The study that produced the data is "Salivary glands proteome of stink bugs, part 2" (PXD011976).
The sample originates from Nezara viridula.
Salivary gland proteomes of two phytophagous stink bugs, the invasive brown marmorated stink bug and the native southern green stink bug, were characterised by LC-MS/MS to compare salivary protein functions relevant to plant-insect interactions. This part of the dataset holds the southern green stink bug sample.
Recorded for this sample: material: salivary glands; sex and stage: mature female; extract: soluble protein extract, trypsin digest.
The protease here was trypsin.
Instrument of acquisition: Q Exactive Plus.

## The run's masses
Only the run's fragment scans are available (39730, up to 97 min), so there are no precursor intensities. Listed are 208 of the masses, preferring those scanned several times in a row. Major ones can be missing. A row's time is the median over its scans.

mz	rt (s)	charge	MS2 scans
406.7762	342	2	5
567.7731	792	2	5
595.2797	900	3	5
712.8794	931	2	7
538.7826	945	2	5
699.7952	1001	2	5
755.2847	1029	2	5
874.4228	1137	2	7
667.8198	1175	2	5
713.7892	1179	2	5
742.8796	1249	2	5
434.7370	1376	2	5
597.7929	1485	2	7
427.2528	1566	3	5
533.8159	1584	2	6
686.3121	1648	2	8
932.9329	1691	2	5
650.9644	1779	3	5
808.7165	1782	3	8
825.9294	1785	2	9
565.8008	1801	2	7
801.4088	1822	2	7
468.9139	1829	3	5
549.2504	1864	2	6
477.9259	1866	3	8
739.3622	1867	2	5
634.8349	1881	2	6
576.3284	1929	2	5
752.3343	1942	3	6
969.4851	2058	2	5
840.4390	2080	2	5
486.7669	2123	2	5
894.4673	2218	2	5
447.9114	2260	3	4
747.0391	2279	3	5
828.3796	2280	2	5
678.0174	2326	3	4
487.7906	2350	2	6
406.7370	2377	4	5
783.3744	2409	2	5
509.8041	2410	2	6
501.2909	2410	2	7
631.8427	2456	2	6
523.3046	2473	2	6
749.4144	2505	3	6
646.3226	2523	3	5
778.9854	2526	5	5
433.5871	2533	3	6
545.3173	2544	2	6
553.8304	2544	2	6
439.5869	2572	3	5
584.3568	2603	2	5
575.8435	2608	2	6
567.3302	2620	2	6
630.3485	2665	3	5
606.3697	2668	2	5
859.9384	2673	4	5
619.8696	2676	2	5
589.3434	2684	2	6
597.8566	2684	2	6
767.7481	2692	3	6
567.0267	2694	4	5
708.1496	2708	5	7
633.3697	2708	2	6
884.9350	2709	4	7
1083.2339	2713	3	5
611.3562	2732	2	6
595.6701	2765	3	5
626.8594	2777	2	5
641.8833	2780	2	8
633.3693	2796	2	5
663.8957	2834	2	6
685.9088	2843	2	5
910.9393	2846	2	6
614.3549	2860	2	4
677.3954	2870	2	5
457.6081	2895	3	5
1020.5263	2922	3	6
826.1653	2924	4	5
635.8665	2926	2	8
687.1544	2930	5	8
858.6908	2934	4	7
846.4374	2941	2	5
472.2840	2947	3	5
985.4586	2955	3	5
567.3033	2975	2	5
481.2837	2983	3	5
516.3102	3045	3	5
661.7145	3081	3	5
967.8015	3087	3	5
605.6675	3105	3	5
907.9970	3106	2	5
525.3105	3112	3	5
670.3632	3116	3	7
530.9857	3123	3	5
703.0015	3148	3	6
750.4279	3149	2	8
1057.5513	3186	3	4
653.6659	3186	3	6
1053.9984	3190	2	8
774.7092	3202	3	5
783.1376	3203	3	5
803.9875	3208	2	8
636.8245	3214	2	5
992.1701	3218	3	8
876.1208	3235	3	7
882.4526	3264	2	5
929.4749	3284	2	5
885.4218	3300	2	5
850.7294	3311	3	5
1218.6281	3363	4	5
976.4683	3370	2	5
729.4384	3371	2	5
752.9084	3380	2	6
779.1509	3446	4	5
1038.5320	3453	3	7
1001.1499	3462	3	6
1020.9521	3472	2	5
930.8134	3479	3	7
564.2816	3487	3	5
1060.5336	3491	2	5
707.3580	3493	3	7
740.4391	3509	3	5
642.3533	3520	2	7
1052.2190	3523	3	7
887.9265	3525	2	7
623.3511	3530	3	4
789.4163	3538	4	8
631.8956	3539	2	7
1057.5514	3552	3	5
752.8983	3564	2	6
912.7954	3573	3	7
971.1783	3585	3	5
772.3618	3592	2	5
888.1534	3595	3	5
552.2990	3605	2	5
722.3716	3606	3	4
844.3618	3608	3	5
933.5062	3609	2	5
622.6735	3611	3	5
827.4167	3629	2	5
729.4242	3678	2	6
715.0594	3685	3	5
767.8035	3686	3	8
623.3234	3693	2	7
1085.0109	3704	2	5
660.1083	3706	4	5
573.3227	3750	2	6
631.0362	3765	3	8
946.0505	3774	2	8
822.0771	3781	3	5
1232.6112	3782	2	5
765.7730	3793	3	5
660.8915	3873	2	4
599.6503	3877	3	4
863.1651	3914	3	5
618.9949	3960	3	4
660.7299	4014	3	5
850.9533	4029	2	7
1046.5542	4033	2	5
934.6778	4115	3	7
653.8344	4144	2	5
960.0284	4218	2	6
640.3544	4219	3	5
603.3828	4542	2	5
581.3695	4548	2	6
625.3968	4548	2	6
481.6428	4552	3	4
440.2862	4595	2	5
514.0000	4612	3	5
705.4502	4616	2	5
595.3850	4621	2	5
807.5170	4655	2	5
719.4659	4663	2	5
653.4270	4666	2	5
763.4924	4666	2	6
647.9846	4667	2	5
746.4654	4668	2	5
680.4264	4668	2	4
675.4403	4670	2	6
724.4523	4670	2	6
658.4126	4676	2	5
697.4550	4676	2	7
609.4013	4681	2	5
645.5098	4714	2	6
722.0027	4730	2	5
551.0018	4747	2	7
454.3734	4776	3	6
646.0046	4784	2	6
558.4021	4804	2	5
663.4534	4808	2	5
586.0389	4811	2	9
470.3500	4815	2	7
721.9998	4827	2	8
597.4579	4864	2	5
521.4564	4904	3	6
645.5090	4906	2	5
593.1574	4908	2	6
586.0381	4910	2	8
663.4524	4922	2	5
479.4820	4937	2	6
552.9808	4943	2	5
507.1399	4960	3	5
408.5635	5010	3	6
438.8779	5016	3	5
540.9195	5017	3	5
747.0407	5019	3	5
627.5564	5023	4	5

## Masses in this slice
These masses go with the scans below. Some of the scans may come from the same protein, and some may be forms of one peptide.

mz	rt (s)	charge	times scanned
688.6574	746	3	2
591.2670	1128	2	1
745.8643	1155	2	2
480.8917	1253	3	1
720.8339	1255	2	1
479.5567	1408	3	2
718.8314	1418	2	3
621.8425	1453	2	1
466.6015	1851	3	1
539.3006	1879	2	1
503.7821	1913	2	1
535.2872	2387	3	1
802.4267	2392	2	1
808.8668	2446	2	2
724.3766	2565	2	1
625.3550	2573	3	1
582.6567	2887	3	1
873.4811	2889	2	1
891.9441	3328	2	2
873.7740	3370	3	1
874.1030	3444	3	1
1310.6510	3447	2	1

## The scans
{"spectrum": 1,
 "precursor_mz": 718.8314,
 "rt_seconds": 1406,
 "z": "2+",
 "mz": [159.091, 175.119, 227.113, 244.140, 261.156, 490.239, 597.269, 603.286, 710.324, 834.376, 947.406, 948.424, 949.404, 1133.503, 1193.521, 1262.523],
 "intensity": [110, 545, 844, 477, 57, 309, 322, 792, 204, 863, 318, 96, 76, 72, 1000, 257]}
Putative peptide: SRPFDSQEWER
Estimated confidence: 99%
Source protein: Phosphatidylinositol diacylglycerol-lyase (NEZAVI_LOCUS3203, A0A9P0E645)
Fragment ions: 175.119 (y(1) +R), 490.239 (y(3) +WE), 834.376 (y(6) +SQE), 949.404 (y(7) +D), 1193.521 (y(9) +PF), 597.269 (y(9) 2+), 244.140 (b(2) +SR), 603.286 (b(5) +PFD), 947.406 (b(8) +SQE), 1133.503 (b(9) +W), 1262.523 (b(10) +E), 227.113 (b(2)-NH3), 710.324 (precursor-NH3 2+), 159.091 (Imm-W)

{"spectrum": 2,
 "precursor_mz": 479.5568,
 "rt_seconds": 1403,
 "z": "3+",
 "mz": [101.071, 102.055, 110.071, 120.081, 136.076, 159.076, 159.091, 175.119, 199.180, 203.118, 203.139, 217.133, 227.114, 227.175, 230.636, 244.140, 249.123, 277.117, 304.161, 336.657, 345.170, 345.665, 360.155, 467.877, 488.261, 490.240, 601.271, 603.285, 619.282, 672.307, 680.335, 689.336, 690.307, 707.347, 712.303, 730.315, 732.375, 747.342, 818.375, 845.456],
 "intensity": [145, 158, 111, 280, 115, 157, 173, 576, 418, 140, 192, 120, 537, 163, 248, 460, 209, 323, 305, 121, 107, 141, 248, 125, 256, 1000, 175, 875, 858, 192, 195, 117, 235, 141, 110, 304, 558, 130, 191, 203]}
The same neutral mass as scan 1, in a different charge state and at about the same time. The peaks in common include that scan's b(2), b(5), y(1) and y(3).
Putative peptide: SRPFDSQEWER
Estimated confidence: 99%
Source protein: Phosphatidylinositol diacylglycerol-lyase (NEZAVI_LOCUS3203, A0A9P0E645)
Fragment ions: 175.119 (y(1) +R), 304.161 (y(2) +E), 490.240 (y(3) +W), 619.282 (y(4) +E), 747.342 (y(5) +Q), 244.140 (b(2) +SR), 488.261 (b(4) +PF), 603.285 (b(5) +D), 345.665 (b(6) 2+ +S), 818.375 (b(7) +Q), 601.271 (y(4)-H2O), 730.315 (y(5)-NH3), 227.114 (b(2)-NH3), 672.307 (b(6)-H2O), 336.657 (b(6)-H2O 2+), 360.155 (int PFD), 101.071 (Imm-Q), 102.055 (Imm-E), 120.081 (Imm-F), 159.091 (Imm-W)

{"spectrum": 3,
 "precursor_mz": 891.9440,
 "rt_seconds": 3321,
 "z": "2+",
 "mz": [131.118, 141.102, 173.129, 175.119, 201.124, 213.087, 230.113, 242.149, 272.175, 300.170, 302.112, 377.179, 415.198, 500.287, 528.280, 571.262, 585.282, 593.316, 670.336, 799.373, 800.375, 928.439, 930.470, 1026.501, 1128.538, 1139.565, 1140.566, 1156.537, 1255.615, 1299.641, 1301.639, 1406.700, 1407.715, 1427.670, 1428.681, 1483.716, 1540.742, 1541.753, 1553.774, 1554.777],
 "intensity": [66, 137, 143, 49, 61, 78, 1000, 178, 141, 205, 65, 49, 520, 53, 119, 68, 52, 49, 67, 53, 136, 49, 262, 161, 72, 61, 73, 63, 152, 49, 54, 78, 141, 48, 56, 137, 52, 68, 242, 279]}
Putative peptide: LWDIVQEVSQHAFPN
Estimated confidence: 99%
Source protein: Phosphatidylinositol diacylglycerol-lyase (NEZAVI_LOCUS3203, A0A9P0E645)
Fragment ions: 230.113 (y(2) +PN), 377.179 (y(3) +F), 585.282 (y(5) +HA), 800.375 (y(7) +SQ), 1156.537 (y(10) +QEV), 1255.615 (y(11) +V), 1483.716 (y(13) +DI), 300.170 (b(2) +LW), 415.198 (b(3) +D), 528.280 (b(4) +I), 1406.700 (b(12)), 1553.774 (b(13) +F), 213.087 (y(2)-NH3), 272.175 (a(2)), 500.287 (a(4)), 302.112 (int WD), 1554.777 (b(13) M+1)

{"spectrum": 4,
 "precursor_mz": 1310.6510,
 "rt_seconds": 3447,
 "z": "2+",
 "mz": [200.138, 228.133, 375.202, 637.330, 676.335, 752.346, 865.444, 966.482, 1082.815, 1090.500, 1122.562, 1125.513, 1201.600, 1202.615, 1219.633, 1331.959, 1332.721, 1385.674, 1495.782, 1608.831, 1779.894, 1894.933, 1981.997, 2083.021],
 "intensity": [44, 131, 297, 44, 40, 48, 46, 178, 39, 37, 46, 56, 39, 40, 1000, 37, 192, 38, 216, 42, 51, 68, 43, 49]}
Putative peptide: NLFYTSN[+0.9840]GNIYLPGVTLDQFTNK
Estimated confidence: 95%
Source protein: Phosphatidylinositol diacylglycerol-lyase (NEZAVI_LOCUS3203, A0A9P0E645)
Fragment ions: 637.330 (y(5)), 752.346 (y(6) +D), 865.444 (y(7) +L), 966.482 (y(8) +T), 1122.562 (y(10) +GV), 1219.633 (y(11) +P), 1332.721 (y(12) +L), 1495.782 (y(13) +Y), 1608.831 (y(14) +I), 1779.894 (y(16) +GN), 1894.933 (y(17) +N[+0.9840]), 1981.997 (y(18) +S), 2083.021 (y(19) +T), 228.133 (b(2) +NL), 375.202 (b(3) +F), 1125.513 (b(10)), 1201.600 (y(11)-H2O), 1202.615 (y(11)-NH3), 200.138 (a(2))

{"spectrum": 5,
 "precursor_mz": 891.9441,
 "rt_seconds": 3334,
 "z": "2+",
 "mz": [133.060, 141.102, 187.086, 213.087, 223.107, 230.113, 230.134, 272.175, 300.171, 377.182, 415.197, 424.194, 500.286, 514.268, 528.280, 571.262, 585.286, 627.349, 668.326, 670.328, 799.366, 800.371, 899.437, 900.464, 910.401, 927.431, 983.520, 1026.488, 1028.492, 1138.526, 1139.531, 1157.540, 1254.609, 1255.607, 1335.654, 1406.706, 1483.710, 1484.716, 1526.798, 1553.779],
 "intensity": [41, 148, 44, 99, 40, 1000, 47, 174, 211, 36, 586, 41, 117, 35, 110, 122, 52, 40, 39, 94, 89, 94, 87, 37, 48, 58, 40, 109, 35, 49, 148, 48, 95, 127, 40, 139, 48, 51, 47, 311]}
Same precursor as scan 3 and at about the same time. Shared peaks include scan 3's b(12), b(13), y(2), y(3), y(5), y(7), y(11) and y(13).
Putative peptide: LWDIVQEVSQHAFPN
Estimated confidence: 99%
Source protein: Phosphatidylinositol diacylglycerol-lyase (NEZAVI_LOCUS3203, A0A9P0E645)
Fragment ions: 133.060 (y(1) +N), 230.113 (y(2) +P), 377.182 (y(3) +F), 585.286 (y(5) +HA), 800.371 (y(7) +SQ), 899.437 (y(8) +V), 1028.492 (y(9) +E), 1255.607 (y(11) +VQ), 1483.710 (y(13) +DI), 300.171 (b(2) +LW), 415.197 (b(3) +D), 528.280 (b(4) +I), 627.349 (b(5) +V), 983.520 (b(8) +QEV), 1335.654 (b(11) +SQH), 668.326 (b(11) 2+), 1406.706 (b(12) +A), 1553.779 (b(13) +F), 213.087 (y(2)-NH3), 1138.526 (y(10)-H2O), 1139.531 (y(10)-NH3), 272.175 (a(2)), 500.286 (a(4)), 424.194 (int SQHA), 514.268 (int WDIV), 1484.716 (y(13) M+1)

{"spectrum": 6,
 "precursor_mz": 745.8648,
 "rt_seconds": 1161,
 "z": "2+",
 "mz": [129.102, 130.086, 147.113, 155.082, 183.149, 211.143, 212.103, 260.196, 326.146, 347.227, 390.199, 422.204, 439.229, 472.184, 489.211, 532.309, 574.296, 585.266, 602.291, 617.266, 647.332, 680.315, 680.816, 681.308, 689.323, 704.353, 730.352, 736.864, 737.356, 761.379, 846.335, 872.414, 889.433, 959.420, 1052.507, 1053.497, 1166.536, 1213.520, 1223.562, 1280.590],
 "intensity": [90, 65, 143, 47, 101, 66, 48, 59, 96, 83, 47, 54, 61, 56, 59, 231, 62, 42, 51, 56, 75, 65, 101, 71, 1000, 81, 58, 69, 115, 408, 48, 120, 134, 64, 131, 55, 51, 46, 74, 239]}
Putative peptide: LPGGNYQGGN[+0.9840]GQSIK
Estimated confidence: 99%
Source protein: Phosphatidylinositol diacylglycerol-lyase (NEZAVI_LOCUS3203, A0A9P0E645)
Fragment ions: 147.113 (y(1) +K), 260.196 (y(2) +I), 347.227 (y(3) +S), 532.309 (y(5) +GQ), 647.332 (y(6) +N[+0.9840]), 704.353 (y(7) +G), 761.379 (y(8) +G), 889.433 (y(9) +Q), 1052.507 (y(10) +Y), 1166.536 (y(11) +N), 1223.562 (y(12) +G), 1280.590 (y(13) +G), 689.323 (y(14) 2+ +P), 211.143 (b(2) +LP), 439.229 (b(5) +GGN), 602.291 (b(6) +Y), 730.352 (b(7) +Q), 959.420 (b(10) +GGN[+0.9840]), 129.102 (y(1)-H2O), 130.086 (y(1)-NH3), 872.414 (y(9)-NH3), 680.315 (y(14)-H2O 2+), 680.816 (y(14)-NH3 2+), 422.204 (b(5)-NH3), 585.266 (b(6)-NH3), 1213.520 (b(13)-H2O), 183.149 (a(2)), 574.296 (a(6)), 736.864 (precursor-H2O 2+), 737.356 (precursor-NH3 2+), 155.082 (int PG), 212.103 (int PGG), 326.146 (int PGGN), 489.211 (int PGGNY), 617.266 (int PGGNYQ)

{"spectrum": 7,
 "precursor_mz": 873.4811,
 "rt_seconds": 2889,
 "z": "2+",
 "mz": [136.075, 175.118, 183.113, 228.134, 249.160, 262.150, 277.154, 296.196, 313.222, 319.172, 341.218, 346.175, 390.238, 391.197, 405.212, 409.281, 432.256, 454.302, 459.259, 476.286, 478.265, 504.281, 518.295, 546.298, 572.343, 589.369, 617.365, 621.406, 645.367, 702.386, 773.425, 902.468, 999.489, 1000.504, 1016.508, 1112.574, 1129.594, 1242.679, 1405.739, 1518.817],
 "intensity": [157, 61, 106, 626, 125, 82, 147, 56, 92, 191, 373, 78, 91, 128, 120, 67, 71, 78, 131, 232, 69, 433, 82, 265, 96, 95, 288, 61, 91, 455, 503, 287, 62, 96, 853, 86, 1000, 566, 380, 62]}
Putative peptide: GAVLYIINEAGVNLGSR
Estimated confidence: 99%
Source protein: Phosphatidylinositol diacylglycerol-lyase (NEZAVI_LOCUS3203, A0A9P0E645)
Fragment ions: 175.118 (y(1) +R), 262.150 (y(2) +S), 319.172 (y(3) +G), 432.256 (y(4) +L), 546.298 (y(5) +N), 645.367 (y(6) +V), 702.386 (y(7) +G), 773.425 (y(8) +A), 902.468 (y(9) +E), 1016.508 (y(10) +N), 1129.594 (y(11) +I), 1242.679 (y(12) +I), 1405.739 (y(13) +Y), 1518.817 (y(14) +L), 228.134 (b(3) +GAV), 341.218 (b(4) +L), 504.281 (b(5) +Y), 617.365 (b(6) +I), 999.489 (y(10)-NH3), 1112.574 (y(11)-NH3), 313.222 (a(4)), 476.286 (a(5)), 589.369 (a(6)), 249.160 (int LY-CO), 277.154 (int LY), 390.238 (int LYI), 136.075 (Imm-Y)

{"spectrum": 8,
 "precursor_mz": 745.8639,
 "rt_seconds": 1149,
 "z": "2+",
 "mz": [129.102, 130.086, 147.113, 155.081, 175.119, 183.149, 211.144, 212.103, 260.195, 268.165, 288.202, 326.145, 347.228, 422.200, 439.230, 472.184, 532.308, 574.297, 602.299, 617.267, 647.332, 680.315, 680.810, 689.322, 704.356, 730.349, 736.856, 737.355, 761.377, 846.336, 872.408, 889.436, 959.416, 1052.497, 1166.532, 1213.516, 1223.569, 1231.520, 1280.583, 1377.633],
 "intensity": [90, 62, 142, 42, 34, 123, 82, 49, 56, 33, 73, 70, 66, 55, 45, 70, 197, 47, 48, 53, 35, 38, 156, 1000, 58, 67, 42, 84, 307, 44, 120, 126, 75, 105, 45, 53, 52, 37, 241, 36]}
Same precursor as scan 6 and at about the same time. Recurring here: that scan's y(7), y(8), y(9), y(10), y(11), y(12), y(13) and y(14) 2+.
Putative peptide: LPGGNYQGGN[+0.9840]GQSIK
Estimated confidence: 99%
Source protein: Phosphatidylinositol diacylglycerol-lyase (NEZAVI_LOCUS3203, A0A9P0E645)
Fragment ions: 147.113 (y(1) +K), 260.195 (y(2) +I), 347.228 (y(3) +S), 532.308 (y(5) +GQ), 647.332 (y(6) +N[+0.9840]), 704.356 (y(7) +G), 761.377 (y(8) +G), 889.436 (y(9) +Q), 1052.497 (y(10) +Y), 1166.532 (y(11) +N), 1223.569 (y(12) +G), 1280.583 (y(13) +G), 1377.633 (y(14) +P), 689.322 (y(14) 2+), 211.144 (b(2) +LP), 268.165 (b(3) +G), 439.230 (b(5) +GN), 730.349 (b(7) +YQ), 959.416 (b(10) +GGN[+0.9840]), 1231.520 (b(13) +GQS), 129.102 (y(1)-H2O), 130.086 (y(1)-NH3), 872.408 (y(9)-NH3), 680.315 (y(14)-H2O 2+), 680.810 (y(14)-NH3 2+), 422.200 (b(5)-NH3), 1213.516 (b(13)-H2O), 183.149 (a(2)), 736.856 (precursor-H2O 2+), 737.355 (precursor-NH3 2+), 155.081 (int PG), 212.103 (int PGG), 326.145 (int PGGN), 617.267 (int PGGNYQ)

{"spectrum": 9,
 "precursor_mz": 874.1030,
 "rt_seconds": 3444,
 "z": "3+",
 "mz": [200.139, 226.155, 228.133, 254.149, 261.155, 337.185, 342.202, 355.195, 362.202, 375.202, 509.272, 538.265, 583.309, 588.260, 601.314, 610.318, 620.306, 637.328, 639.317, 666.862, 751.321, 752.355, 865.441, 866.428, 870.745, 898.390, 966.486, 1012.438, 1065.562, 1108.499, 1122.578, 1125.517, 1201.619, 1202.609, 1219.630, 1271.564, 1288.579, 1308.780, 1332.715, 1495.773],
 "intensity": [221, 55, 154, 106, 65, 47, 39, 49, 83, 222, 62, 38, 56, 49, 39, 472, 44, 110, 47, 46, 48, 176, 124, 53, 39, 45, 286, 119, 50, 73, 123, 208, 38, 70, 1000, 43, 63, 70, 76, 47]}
The same neutral mass as scan 4, at another charge and at about the same time. The peaks in common include scan 4's y(5), y(6), y(7), y(8), y(10), y(11), y(12) and y(13).
Putative peptide: NLFYTSN[+0.9840]GNIYLPGVTLDQFTNK
Estimated confidence: 90%
Source protein: Phosphatidylinositol diacylglycerol-lyase (NEZAVI_LOCUS3203, A0A9P0E645)
Fragment ions: 261.155 (y(2) +NK), 362.202 (y(3) +T), 509.272 (y(4) +F), 637.328 (y(5) +Q), 752.355 (y(6) +D), 865.441 (y(7) +L), 966.486 (y(8) +T), 1065.562 (y(9) +V), 1122.578 (y(10) +G), 1219.630 (y(11) +P), 610.318 (y(11) 2+), 1332.715 (y(12) +L), 666.862 (y(12) 2+), 1495.773 (y(13) +Y), 228.133 (b(2) +NL), 375.202 (b(3) +F), 538.265 (b(4) +Y), 639.317 (b(5) +T), 898.390 (b(8) +SN[+0.9840]G), 1012.438 (b(9) +N), 1125.517 (b(10) +I), 1288.579 (b(11) +Y), 620.306 (y(5)-NH3), 1201.619 (y(11)-H2O), 1202.609 (y(11)-NH3), 601.314 (y(11)-H2O 2+), 1108.499 (b(10)-NH3), 1271.564 (b(11)-NH3), 200.139 (a(2)), 254.149 (int PGV), 355.195 (int PGVT), 583.309 (int PGVTLD)

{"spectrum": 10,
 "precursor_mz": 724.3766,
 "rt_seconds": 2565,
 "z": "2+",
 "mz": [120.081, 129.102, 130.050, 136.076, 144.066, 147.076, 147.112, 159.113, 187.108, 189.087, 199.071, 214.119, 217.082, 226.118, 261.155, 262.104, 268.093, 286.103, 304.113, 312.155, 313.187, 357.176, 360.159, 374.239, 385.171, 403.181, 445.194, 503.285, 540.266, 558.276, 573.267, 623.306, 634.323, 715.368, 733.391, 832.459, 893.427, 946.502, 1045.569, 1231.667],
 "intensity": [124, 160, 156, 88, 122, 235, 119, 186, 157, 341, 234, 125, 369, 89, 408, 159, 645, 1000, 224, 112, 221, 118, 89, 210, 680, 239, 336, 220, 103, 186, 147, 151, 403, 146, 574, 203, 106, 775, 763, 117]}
Putative peptide: DTSVVNVVMEINK
Estimated confidence: 99%
Source protein: Phosphatidylinositol diacylglycerol-lyase (NEZAVI_LOCUS3203, A0A9P0E645)
Fragment ions: 147.112 (y(1) +K), 261.155 (y(2) +N), 374.239 (y(3) +I), 503.285 (y(4) +E), 634.323 (y(5) +M), 733.391 (y(6) +V), 832.459 (y(7) +V), 946.502 (y(8) +N), 1045.569 (y(9) +V), 1231.667 (y(11) +SV), 217.082 (b(2) +DT), 304.113 (b(3) +S), 403.181 (b(4) +V), 715.368 (b(7) +VNV), 129.102 (y(1)-H2O), 199.071 (b(2)-H2O), 286.103 (b(3)-H2O), 385.171 (b(4)-H2O), 189.087 (a(2)), 159.113 (int SV-CO), 187.108 (int SV), 214.119 (int VN), 313.187 (int VVN), 357.176 (int EIN), 360.159 (int VME)

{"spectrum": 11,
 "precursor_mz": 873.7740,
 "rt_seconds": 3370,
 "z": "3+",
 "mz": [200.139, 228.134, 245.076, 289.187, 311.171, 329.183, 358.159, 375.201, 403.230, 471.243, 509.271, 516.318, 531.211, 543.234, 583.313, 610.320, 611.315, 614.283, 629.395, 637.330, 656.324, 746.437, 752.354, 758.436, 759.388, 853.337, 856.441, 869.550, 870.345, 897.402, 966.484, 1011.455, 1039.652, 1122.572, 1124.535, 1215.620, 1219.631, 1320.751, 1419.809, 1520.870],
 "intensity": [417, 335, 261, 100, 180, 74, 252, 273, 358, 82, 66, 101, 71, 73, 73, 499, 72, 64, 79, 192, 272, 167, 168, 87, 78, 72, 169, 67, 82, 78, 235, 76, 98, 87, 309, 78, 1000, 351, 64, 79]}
Against scan 9, this peptide measures about 0.99 Da lighter. Shared peaks include scan 9's b(3), y(4), y(5), y(6), y(8), y(10), y(11) and y(11) 2+. Moved by the same mass: that scan's b(8) to 897.402, b(9) to 1011.455, b(10) to 1124.535.
Putative peptide: NLFYTSNGNIYLPGVTLDQFTNK
Estimated confidence: 99%
Source protein: Phosphatidylinositol diacylglycerol-lyase (NEZAVI_LOCUS3203, A0A9P0E645)
Fragment ions: 509.271 (y(4)), 637.330 (y(5) +Q), 752.354 (y(6) +D), 966.484 (y(8) +TL), 1122.572 (y(10) +GV), 1219.631 (y(11) +P), 610.320 (y(11) 2+), 228.134 (b(2) +NL), 375.201 (b(3) +F), 897.402 (b(8)), 1011.455 (b(9) +N), 1124.535 (b(10) +I), 200.139 (a(2))
Further peaks fit a co-eluting peptide: NITVGQYLLGQLTLSK (2+), giving 329.183 (b(3)), 746.437 (y(7)), 1320.751 (y(12)), 1419.809 (y(13)), 1520.870 (y(14))

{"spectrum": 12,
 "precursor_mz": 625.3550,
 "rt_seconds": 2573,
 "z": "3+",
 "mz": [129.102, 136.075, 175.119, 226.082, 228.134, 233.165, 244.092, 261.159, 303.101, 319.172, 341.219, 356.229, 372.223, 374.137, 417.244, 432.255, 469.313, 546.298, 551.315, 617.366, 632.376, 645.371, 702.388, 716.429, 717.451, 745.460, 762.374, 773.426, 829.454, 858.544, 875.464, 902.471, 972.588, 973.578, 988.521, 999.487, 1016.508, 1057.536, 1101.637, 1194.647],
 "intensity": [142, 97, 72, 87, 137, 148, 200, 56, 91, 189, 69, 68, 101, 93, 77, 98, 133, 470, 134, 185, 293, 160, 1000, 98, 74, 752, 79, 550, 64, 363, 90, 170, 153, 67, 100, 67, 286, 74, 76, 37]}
Against scan 7, this peptide measures about 128.10 Da heavier. Recurring here: scan 7's y(3), y(4), y(5), y(6), y(7), y(8), y(9) and y(10). Moved by the same mass: scan 7's b(3) to 356.229 (b(4) here), b(4) to 469.313 (b(5) here), b(5) to 632.376 (b(6) here), b(6) to 745.460 (b(7) here).
Putative peptide: KGAVLYIINEAGVNLGSR
Estimated confidence: 99%
Source protein: Phosphatidylinositol diacylglycerol-lyase (NEZAVI_LOCUS3203, A0A9P0E645)
Fragment ions: 175.119 (y(1) +R), 319.172 (y(3) +GS), 432.255 (y(4) +L), 546.298 (y(5) +N), 645.371 (y(6) +V), 702.388 (y(7) +G), 773.426 (y(8) +A), 902.471 (y(9) +E), 1016.508 (y(10) +N), 356.229 (b(4)), 469.313 (b(5) +L), 632.376 (b(6) +Y), 745.460 (b(7) +I), 858.544 (b(8) +I), 972.588 (b(9) +N), 1101.637 (b(10) +E), 551.315 (b(10) 2+), 999.487 (y(10)-NH3), 226.082 (int NE-H2O), 228.134 (int IN), 244.092 (int NE), 341.219 (int IIN), 136.075 (Imm-Y)

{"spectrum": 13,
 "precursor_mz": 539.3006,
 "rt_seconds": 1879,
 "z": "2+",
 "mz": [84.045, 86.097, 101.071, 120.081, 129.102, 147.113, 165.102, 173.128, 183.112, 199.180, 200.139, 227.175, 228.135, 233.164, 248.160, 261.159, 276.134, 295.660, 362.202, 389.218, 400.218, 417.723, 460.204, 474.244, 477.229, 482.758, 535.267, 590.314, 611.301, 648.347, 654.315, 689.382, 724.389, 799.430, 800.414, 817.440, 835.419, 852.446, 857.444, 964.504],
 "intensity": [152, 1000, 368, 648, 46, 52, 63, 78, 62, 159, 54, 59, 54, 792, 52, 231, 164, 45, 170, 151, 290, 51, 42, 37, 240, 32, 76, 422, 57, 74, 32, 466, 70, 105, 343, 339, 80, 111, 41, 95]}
Putative peptide: LFQVLDNTK
Estimated confidence: 99%
Source protein: Phosphatidylinositol diacylglycerol-lyase (NEZAVI_LOCUS3203, A0A9P0E645)
Fragment ions: 147.113 (y(1) +K), 248.160 (y(2) +T), 362.202 (y(3) +N), 477.229 (y(4) +D), 590.314 (y(5) +L), 295.660 (y(5) 2+), 689.382 (y(6) +V), 817.440 (y(7) +Q), 964.504 (y(8) +F), 482.758 (y(8) 2+), 261.159 (b(2) +LF), 389.218 (b(3) +Q), 129.102 (y(1)-H2O), 460.204 (y(4)-NH3), 799.430 (y(7)-H2O), 800.414 (y(7)-NH3), 400.218 (y(7)-H2O 2+), 474.244 (y(8)-NH3 2+), 233.164 (a(2)), 200.139 (int QV-CO), 228.135 (int QV), 276.134 (int FQ), 84.045 (Imm-Q-NH3), 86.097 (Imm-L/I), 101.071 (Imm-Q), 120.081 (Imm-F)

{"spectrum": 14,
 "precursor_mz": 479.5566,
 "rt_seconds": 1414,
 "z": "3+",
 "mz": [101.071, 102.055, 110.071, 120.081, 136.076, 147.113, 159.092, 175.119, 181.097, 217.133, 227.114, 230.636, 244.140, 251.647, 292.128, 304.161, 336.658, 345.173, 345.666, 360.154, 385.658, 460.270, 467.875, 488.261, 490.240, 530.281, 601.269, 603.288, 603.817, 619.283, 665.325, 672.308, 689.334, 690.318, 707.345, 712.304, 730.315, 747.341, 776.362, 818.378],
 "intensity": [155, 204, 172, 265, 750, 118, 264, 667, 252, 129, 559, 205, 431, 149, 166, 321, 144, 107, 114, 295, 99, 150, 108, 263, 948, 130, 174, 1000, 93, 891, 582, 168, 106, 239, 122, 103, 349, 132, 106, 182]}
Same neutral mass as scan 1, at another charge and at about the same time. Recurring here: scan 1's b(2), b(5), y(1) and y(3).
Putative peptide: SRPFDSQEWER
Estimated confidence: 99%
Source protein: Phosphatidylinositol diacylglycerol-lyase (NEZAVI_LOCUS3203, A0A9P0E645)
Fragment ions: 175.119 (y(1) +R), 304.161 (y(2) +E), 490.240 (y(3) +W), 619.283 (y(4) +E), 747.341 (y(5) +Q), 244.140 (b(2) +SR), 488.261 (b(4) +PF), 603.288 (b(5) +D), 690.318 (b(6) +S), 345.666 (b(6) 2+), 818.378 (b(7) +Q), 601.269 (y(4)-H2O), 730.315 (y(5)-NH3), 227.114 (b(2)-NH3), 672.308 (b(6)-H2O), 336.658 (b(6)-H2O 2+), 360.154 (int PFD), 101.071 (Imm-Q), 102.055 (Imm-E), 120.081 (Imm-F), 159.092 (Imm-W)

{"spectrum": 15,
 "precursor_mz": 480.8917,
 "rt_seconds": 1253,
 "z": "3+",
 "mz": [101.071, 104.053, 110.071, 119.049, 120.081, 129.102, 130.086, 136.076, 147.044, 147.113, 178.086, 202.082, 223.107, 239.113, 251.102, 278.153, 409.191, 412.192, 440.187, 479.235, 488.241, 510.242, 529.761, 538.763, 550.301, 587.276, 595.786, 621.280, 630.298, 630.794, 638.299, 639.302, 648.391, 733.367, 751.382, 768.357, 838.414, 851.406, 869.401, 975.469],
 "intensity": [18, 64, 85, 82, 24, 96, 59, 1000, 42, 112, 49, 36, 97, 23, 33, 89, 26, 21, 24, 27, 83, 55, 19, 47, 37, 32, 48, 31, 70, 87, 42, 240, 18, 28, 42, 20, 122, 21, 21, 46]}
Putative peptide: YSNTHSLQTMMK
Estimated confidence: 99%
Source protein: Phosphatidylinositol diacylglycerol-lyase (NEZAVI_LOCUS3203, A0A9P0E645)
Fragment ions: 147.113 (y(1) +K), 278.153 (y(2) +M), 409.191 (y(3) +M), 510.242 (y(4) +T), 638.299 (y(5) +Q), 751.382 (y(6) +L), 838.414 (y(7) +S), 975.469 (y(8) +H), 488.241 (y(8) 2+), 538.763 (y(9) 2+ +T), 595.786 (y(10) 2+ +N), 639.302 (y(11) 2+ +S), 251.102 (b(2) +YS), 129.102 (y(1)-H2O), 130.086 (y(1)-NH3), 733.367 (y(6)-H2O), 479.235 (y(8)-H2O 2+), 529.761 (y(9)-H2O 2+), 587.276 (y(10)-NH3 2+), 630.298 (y(11)-H2O 2+), 630.794 (y(11)-NH3 2+), 223.107 (a(2)), 202.082 (int SN), 239.113 (int TH), 440.187 (int SNTH), 101.071 (Imm-Q), 104.053 (Imm-M), 110.071 (Imm-H), 136.076 (Imm-Y)

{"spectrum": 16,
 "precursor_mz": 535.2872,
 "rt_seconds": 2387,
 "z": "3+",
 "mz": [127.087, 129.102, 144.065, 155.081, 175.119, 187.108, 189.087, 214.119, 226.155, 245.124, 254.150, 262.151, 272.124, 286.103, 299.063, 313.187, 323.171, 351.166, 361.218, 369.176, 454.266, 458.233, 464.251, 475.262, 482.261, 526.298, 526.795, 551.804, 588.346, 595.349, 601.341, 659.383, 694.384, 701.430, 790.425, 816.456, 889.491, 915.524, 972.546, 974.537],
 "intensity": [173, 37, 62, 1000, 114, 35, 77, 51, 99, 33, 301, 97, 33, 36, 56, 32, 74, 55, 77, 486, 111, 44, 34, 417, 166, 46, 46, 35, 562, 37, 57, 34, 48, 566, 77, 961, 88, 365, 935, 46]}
Compared with scan 10, the neutral mass is about 156.10 Da heavier. Shifted by that mass: that scan's y(4) to 659.383 (y(5) here), y(5) to 790.425 (y(6) here), y(6) to 889.491 (y(7) here).
Putative peptide: DTSVVNVVMEINKR
Estimated confidence: 90%
Source protein: Phosphatidylinositol diacylglycerol-lyase (NEZAVI_LOCUS3203, A0A9P0E645)
Fragment ions: 175.119 (y(1) +R), 659.383 (y(5)), 790.425 (y(6) +M), 889.491 (y(7) +V), 551.804 (y(9) 2+ +NV), 601.341 (y(10) 2+ +V), 694.384 (y(12) 2+ +SV), 286.103 (b(3)-H2O), 189.087 (a(2))

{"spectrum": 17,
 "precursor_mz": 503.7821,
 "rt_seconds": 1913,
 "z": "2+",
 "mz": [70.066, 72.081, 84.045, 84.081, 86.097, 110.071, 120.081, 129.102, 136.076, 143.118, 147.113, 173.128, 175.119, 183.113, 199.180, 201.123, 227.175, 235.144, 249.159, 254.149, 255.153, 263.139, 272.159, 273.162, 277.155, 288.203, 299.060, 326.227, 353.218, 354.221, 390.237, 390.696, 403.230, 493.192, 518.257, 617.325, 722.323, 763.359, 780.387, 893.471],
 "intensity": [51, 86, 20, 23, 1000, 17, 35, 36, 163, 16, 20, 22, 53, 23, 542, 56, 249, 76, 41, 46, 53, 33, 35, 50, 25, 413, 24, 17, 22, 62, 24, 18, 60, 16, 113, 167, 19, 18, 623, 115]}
Putative peptide: ILYVDDIR
Estimated confidence: 99%
Source protein: Phosphatidylinositol diacylglycerol-lyase (NEZAVI_LOCUS3203, A0A9P0E645)
Fragment ions: 175.119 (y(1) +R), 288.203 (y(2) +I), 403.230 (y(3) +D), 518.257 (y(4) +D), 617.325 (y(5) +V), 780.387 (y(6) +Y), 390.696 (y(6) 2+), 893.471 (y(7) +L), 227.175 (b(2) +IL), 390.237 (b(3) +Y), 763.359 (y(6)-NH3), 199.180 (a(2)), 235.144 (int YV-CO), 249.159 (int LY-CO), 263.139 (int YV), 277.155 (int LY), 493.192 (int YVDD), 72.081 (Imm-V), 86.097 (Imm-L/I), 136.076 (Imm-Y)

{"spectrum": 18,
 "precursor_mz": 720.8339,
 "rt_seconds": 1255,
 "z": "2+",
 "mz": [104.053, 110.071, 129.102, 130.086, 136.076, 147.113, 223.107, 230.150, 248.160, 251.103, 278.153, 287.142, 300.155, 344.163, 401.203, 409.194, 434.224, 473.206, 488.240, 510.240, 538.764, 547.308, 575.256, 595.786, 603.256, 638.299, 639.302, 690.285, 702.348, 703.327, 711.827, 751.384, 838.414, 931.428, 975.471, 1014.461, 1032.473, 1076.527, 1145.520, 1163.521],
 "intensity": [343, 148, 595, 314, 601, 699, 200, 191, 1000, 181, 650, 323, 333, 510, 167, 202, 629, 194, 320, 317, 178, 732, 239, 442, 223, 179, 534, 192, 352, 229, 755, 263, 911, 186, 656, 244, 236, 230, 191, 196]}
The same neutral mass as scan 15, at another charge and at about the same time. Recurring here: scan 15's y(5), y(6), y(7), y(8), y(8) 2+, y(9) 2+, y(10) 2+ and y(11) 2+.
Putative peptide: YSNTHSLQTMMK
Estimated confidence: 99%
Source protein: Phosphatidylinositol diacylglycerol-lyase (NEZAVI_LOCUS3203, A0A9P0E645)
Fragment ions: 147.113 (y(1) +K), 278.153 (y(2) +M), 409.194 (y(3) +M), 510.240 (y(4) +T), 638.299 (y(5) +Q), 751.384 (y(6) +L), 838.414 (y(7) +S), 975.471 (y(8) +H), 488.240 (y(8) 2+), 1076.527 (y(9) +T), 538.764 (y(9) 2+), 595.786 (y(10) 2+ +N), 639.302 (y(11) 2+ +S), 251.103 (b(2) +YS), 603.256 (b(5) +NTH), 690.285 (b(6) +S), 931.428 (b(8) +LQ), 1032.473 (b(9) +T), 1163.521 (b(10) +M), 129.102 (y(1)-H2O), 130.086 (y(1)-NH3), 1014.461 (b(9)-H2O), 223.107 (a(2)), 575.256 (a(5)), 711.827 (precursor-H2O 2+), 104.053 (Imm-M), 110.071 (Imm-H), 136.076 (Imm-Y)

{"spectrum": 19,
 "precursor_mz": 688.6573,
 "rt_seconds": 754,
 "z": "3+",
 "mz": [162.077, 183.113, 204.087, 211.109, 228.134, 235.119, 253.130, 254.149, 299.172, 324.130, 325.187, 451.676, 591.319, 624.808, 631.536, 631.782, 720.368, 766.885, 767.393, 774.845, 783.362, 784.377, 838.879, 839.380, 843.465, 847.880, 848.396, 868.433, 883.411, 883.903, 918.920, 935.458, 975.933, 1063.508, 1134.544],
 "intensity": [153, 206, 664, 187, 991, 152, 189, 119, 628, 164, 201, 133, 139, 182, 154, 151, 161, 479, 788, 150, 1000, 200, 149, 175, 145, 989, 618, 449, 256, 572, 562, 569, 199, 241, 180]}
Putative peptide: no confident match

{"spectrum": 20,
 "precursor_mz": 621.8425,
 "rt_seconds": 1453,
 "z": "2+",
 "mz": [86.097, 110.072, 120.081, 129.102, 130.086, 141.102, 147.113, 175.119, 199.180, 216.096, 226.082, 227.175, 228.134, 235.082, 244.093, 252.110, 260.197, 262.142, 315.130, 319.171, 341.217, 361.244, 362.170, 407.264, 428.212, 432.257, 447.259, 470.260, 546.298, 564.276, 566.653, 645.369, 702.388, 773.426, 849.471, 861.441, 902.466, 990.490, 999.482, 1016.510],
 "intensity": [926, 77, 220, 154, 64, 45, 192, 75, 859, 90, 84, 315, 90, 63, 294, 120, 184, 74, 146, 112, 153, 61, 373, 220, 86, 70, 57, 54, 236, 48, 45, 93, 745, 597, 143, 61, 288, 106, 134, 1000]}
Against scan 7, the neutral mass is about 503.28 Da lighter. The peaks in common include scan 7's y(3), y(4), y(5), y(6), y(7), y(8), y(9) and y(10).
Putative peptide: IINEAGVNLGSR
Estimated confidence: 99%
Source protein: Phosphatidylinositol diacylglycerol-lyase (NEZAVI_LOCUS3203, A0A9P0E645)
Fragment ions: 175.119 (y(1) +R), 319.171 (y(3) +GS), 432.257 (y(4) +L), 546.298 (y(5) +N), 645.369 (y(6) +V), 702.388 (y(7) +G), 773.426 (y(8) +A), 902.466 (y(9) +E), 1016.510 (y(10) +N), 227.175 (b(2) +II), 341.217 (b(3) +N), 470.260 (b(4) +E), 999.482 (y(10)-NH3), 199.180 (a(2)), 216.096 (int NE-CO), 226.082 (int NE-H2O), 228.134 (int IN), 244.093 (int NE), 315.130 (int NEA), 428.212 (int INEA), 86.097 (Imm-L/I)

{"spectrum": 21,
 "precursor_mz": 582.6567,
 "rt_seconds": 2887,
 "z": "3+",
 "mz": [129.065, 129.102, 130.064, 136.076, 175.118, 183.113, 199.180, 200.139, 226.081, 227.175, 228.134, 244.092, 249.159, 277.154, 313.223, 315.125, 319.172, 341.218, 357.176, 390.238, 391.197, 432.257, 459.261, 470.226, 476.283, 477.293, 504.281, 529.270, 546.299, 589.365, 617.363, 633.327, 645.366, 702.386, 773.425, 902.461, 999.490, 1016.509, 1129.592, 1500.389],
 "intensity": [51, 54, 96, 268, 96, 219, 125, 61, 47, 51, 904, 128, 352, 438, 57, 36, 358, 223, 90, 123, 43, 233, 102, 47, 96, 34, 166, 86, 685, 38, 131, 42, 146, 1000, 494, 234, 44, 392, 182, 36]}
The same neutral mass as scan 7, at another charge and at about the same time. Recurring here: scan 7's y(4), y(5), y(6), y(7), y(8), y(9), y(10) and y(11).
Putative peptide: GAVLYIINEAGVNLGSR
Estimated confidence: 99%
Source protein: Phosphatidylinositol diacylglycerol-lyase (NEZAVI_LOCUS3203, A0A9P0E645)
Fragment ions: 175.118 (y(1) +R), 319.172 (y(3) +GS), 432.257 (y(4) +L), 546.299 (y(5) +N), 645.366 (y(6) +V), 702.386 (y(7) +G), 773.425 (y(8) +A), 902.461 (y(9) +E), 1016.509 (y(10) +N), 1129.592 (y(11) +I), 129.065 (b(2) +GA), 228.134 (b(3) +V), 341.218 (b(4) +L), 504.281 (b(5) +Y), 617.363 (b(6) +I), 529.270 (y(5)-NH3), 999.490 (y(10)-NH3), 200.139 (a(3)), 313.223 (a(4)), 476.283 (a(5)), 589.365 (a(6)), 199.180 (int II-CO), 226.081 (int NE-H2O), 227.175 (int II), 244.092 (int NE), 249.159 (int LY-CO), 277.154 (int LY), 357.176 (int INE), 390.238 (int LYI), 136.076 (Imm-Y)

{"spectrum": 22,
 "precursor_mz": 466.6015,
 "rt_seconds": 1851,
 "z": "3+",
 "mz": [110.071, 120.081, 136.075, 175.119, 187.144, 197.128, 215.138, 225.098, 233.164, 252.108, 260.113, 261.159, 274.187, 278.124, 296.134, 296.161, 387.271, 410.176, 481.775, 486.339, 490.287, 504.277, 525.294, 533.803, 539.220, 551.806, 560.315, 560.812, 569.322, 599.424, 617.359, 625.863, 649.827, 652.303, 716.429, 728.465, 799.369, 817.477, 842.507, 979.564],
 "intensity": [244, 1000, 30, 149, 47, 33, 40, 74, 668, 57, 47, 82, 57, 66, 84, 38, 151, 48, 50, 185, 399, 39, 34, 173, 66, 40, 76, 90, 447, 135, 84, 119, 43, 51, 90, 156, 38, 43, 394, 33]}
Putative peptide: FIASHNELVLVR
Estimated confidence: 99%
Source protein: Phosphatidylinositol diacylglycerol-lyase (NEZAVI_LOCUS3203, A0A9P0E645)
Fragment ions: 175.119 (y(1) +R), 274.187 (y(2) +V), 387.271 (y(3) +L), 486.339 (y(4) +V), 599.424 (y(5) +L), 728.465 (y(6) +E), 842.507 (y(7) +N), 979.564 (y(8) +H), 490.287 (y(8) 2+), 533.803 (y(9) 2+ +S), 569.322 (y(10) 2+ +A), 625.863 (y(11) 2+ +I), 261.159 (b(2) +FI), 799.369 (b(7)), 481.775 (y(8)-NH3 2+), 525.294 (y(9)-NH3 2+), 560.315 (y(10)-H2O 2+), 560.812 (y(10)-NH3 2+), 233.164 (a(2)), 225.098 (int SH), 252.108 (int HN), 278.124 (int ASH-H2O), 296.134 (int ASH), 410.176 (int ASHN), 110.071 (Imm-H), 120.081 (Imm-F)

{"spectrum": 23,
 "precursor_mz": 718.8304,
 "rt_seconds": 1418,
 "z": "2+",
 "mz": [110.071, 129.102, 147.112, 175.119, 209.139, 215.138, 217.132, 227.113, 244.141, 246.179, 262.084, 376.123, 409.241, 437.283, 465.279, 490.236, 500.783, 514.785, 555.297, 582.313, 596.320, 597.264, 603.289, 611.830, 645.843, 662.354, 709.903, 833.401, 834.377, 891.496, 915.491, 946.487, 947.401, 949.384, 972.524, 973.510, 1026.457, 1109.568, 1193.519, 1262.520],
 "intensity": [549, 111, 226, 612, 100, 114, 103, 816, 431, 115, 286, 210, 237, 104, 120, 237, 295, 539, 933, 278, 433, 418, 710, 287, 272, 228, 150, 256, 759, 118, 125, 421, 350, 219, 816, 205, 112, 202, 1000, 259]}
Same neutral mass as scan 14, in a different charge state and at about the same time. Shared peaks include that scan's b(2), b(5), y(1) and y(3).
Putative peptide: SRPFDSQEWER
Estimated confidence: 98%
Source protein: Phosphatidylinositol diacylglycerol-lyase (NEZAVI_LOCUS3203, A0A9P0E645)
Fragment ions: 175.119 (y(1) +R), 490.236 (y(3) +WE), 834.377 (y(6) +SQE), 949.384 (y(7) +D), 1193.519 (y(9) +PF), 597.264 (y(9) 2+), 244.141 (b(2) +SR), 603.289 (b(5) +PFD), 1262.520 (b(10)), 227.113 (b(2)-NH3)

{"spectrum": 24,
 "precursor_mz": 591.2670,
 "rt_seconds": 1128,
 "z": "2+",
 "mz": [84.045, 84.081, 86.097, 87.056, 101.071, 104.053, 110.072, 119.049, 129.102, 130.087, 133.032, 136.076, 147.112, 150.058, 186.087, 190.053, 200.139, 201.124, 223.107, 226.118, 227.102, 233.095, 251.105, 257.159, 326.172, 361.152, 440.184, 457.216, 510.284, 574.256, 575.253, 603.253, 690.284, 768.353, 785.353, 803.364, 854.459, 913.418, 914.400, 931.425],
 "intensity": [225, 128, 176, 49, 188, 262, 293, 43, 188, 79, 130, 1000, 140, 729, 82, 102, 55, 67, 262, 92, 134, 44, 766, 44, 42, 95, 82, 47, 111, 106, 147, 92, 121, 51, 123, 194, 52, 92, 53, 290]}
Compared with scan 18, the neutral mass is about 259.13 Da lighter. Shared peaks include that scan's b(2), b(5), b(6) and b(8). Moved by the same mass: that scan's y(3) to 150.058 (y(1) here).
Putative peptide: YSNTHSLQTM
Estimated confidence: 99%
Source protein: Phosphatidylinositol diacylglycerol-lyase (NEZAVI_LOCUS3203, A0A9P0E645)
Fragment ions: 150.058 (y(1) +M), 251.105 (b(2) +YS), 603.253 (b(5) +NTH), 690.284 (b(6) +S), 803.364 (b(7) +L), 931.425 (b(8) +Q), 361.152 (y(3)-H2O), 233.095 (b(2)-H2O), 785.353 (b(7)-H2O), 913.418 (b(8)-H2O), 914.400 (b(8)-NH3), 457.216 (b(8)-H2O 2+), 223.107 (a(2)), 575.253 (a(5)), 201.124 (int SL), 84.045 (Imm-Q-NH3), 86.097 (Imm-L/I), 87.056 (Imm-N), 101.071 (Imm-Q), 104.053 (Imm-M), 110.072 (Imm-H), 136.076 (Imm-Y)

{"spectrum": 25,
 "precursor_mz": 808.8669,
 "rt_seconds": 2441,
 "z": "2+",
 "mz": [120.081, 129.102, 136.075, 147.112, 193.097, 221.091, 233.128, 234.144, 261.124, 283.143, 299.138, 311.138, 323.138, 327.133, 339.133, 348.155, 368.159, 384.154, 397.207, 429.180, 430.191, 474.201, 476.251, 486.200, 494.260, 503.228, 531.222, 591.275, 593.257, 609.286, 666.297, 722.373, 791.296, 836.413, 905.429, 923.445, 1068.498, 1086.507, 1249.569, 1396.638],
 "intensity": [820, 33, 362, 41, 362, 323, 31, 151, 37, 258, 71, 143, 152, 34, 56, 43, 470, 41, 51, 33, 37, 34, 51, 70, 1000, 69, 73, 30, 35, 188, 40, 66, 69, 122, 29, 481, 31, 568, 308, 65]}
Putative peptide: GYFYYSNLDPYSK
Estimated confidence: 99%
Source protein: Phosphatidylinositol diacylglycerol-lyase (NEZAVI_LOCUS3203, A0A9P0E645)
Fragment ions: 147.112 (y(1) +K), 234.144 (y(2) +S), 397.207 (y(3) +Y), 494.260 (y(4) +P), 609.286 (y(5) +D), 722.373 (y(6) +L), 836.413 (y(7) +N), 923.445 (y(8) +S), 1086.507 (y(9) +Y), 1249.569 (y(10) +Y), 1396.638 (y(11) +F), 221.091 (b(2) +GY), 368.159 (b(3) +F), 531.222 (b(4) +Y), 129.102 (y(1)-H2O), 476.251 (y(4)-H2O), 591.275 (y(5)-H2O), 905.429 (y(8)-H2O), 1068.498 (y(9)-H2O), 193.097 (a(2)), 503.228 (a(4)), 233.128 (int PY-CO), 261.124 (int PY), 283.143 (int YF-CO), 299.138 (int YY-CO), 311.138 (int YF), 327.133 (int YY), 348.155 (int PYS), 430.191 (int SNLD), 474.201 (int YFY), 120.081 (Imm-F), 136.075 (Imm-Y)

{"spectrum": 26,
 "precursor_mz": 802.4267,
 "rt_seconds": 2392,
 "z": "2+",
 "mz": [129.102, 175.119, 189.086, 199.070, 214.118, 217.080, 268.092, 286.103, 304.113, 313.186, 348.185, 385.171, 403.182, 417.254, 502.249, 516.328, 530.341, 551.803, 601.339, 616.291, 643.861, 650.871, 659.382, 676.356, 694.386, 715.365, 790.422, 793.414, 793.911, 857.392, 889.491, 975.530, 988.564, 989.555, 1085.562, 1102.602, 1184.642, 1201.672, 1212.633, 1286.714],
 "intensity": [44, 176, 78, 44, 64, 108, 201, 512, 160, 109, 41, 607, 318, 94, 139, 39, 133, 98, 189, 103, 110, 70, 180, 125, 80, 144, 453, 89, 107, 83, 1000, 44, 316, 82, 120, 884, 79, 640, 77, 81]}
Same neutral mass as scan 16, at another charge and at about the same time. The peaks in common include that scan's y(1), y(5), y(6), y(7), y(9) 2+, y(10) 2+ and y(12) 2+.
Putative peptide: DTSVVNVVMEINKR
Estimated confidence: 99%
Source protein: Phosphatidylinositol diacylglycerol-lyase (NEZAVI_LOCUS3203, A0A9P0E645)
Fragment ions: 175.119 (y(1) +R), 417.254 (y(3) +NK), 530.341 (y(4) +I), 659.382 (y(5) +E), 790.422 (y(6) +M), 889.491 (y(7) +V), 988.564 (y(8) +V), 1102.602 (y(9) +N), 551.803 (y(9) 2+), 1201.672 (y(10) +V), 601.339 (y(10) 2+), 650.871 (y(11) 2+ +V), 694.386 (y(12) 2+ +S), 217.080 (b(2) +DT), 304.113 (b(3) +S), 403.182 (b(4) +V), 502.249 (b(5) +V), 616.291 (b(6) +N), 715.365 (b(7) +V), 1085.562 (y(9)-NH3), 1184.642 (y(10)-NH3), 199.070 (b(2)-H2O), 286.103 (b(3)-H2O), 385.171 (b(4)-H2O), 189.086 (a(2)), 793.414 (precursor-H2O 2+), 793.911 (precursor-NH3 2+), 214.118 (int VN), 313.186 (int VVN)

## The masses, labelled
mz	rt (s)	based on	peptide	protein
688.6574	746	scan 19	unknown	-
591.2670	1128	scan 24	YSNTHSLQTM	Phosphatidylinositol diacylglycerol-lyase (A0A9P0E645)
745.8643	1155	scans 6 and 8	LPGGNYQGGN[+0.9840]GQSIK	Phosphatidylinositol diacylglycerol-lyase (A0A9P0E645)
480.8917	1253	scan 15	YSNTHSLQTMMK	Phosphatidylinositol diacylglycerol-lyase (A0A9P0E645)
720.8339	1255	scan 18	YSNTHSLQTMMK	Phosphatidylinositol diacylglycerol-lyase (A0A9P0E645)
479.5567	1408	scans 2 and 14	SRPFDSQEWER	Phosphatidylinositol diacylglycerol-lyase (A0A9P0E645)
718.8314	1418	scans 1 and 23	SRPFDSQEWER	Phosphatidylinositol diacylglycerol-lyase (A0A9P0E645)
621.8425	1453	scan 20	IINEAGVNLGSR	Phosphatidylinositol diacylglycerol-lyase (A0A9P0E645)
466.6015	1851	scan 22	FIASHNELVLVR	Phosphatidylinositol diacylglycerol-lyase (A0A9P0E645)
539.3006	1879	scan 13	LFQVLDNTK	Phosphatidylinositol diacylglycerol-lyase (A0A9P0E645)
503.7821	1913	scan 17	ILYVDDIR	Phosphatidylinositol diacylglycerol-lyase (A0A9P0E645)
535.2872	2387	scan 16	DTSVVNVVMEINKR	Phosphatidylinositol diacylglycerol-lyase (A0A9P0E645)
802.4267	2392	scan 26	DTSVVNVVMEINKR	Phosphatidylinositol diacylglycerol-lyase (A0A9P0E645)
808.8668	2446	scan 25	GYFYYSNLDPYSK	Phosphatidylinositol diacylglycerol-lyase (A0A9P0E645)
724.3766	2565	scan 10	DTSVVNVVMEINK	Phosphatidylinositol diacylglycerol-lyase (A0A9P0E645)
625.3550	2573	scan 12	KGAVLYIINEAGVNLGSR	Phosphatidylinositol diacylglycerol-lyase (A0A9P0E645)
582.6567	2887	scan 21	GAVLYIINEAGVNLGSR	Phosphatidylinositol diacylglycerol-lyase (A0A9P0E645)
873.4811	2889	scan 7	GAVLYIINEAGVNLGSR	Phosphatidylinositol diacylglycerol-lyase (A0A9P0E645)
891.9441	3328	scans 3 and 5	LWDIVQEVSQHAFPN	Phosphatidylinositol diacylglycerol-lyase (A0A9P0E645)
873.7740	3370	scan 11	NLFYTSNGNIYLPGVTLDQFTNK	Phosphatidylinositol diacylglycerol-lyase (A0A9P0E645)
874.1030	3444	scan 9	NLFYTSN[+0.9840]GNIYLPGVTLDQFTNK	Phosphatidylinositol diacylglycerol-lyase (A0A9P0E645)
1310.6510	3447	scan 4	NLFYTSN[+0.9840]GNIYLPGVTLDQFTNK	Phosphatidylinositol diacylglycerol-lyase (A0A9P0E645)

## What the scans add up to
- Scans 1, 2, 3, 4, 5, 6, 7, 8, 9, 10, 11, 12, 13, 14, 15, 16, 17, 18, 20, 21, 22, 23, 24, 25 and 26: 15 peptides of Phosphatidylinositol diacylglycerol-lyase (NEZAVI_LOCUS3203, A0A9P0E645). These scans cover residues 113-127, 136-147, 157-199, 202-219, 223-247 and 297-333 of its 336 residues.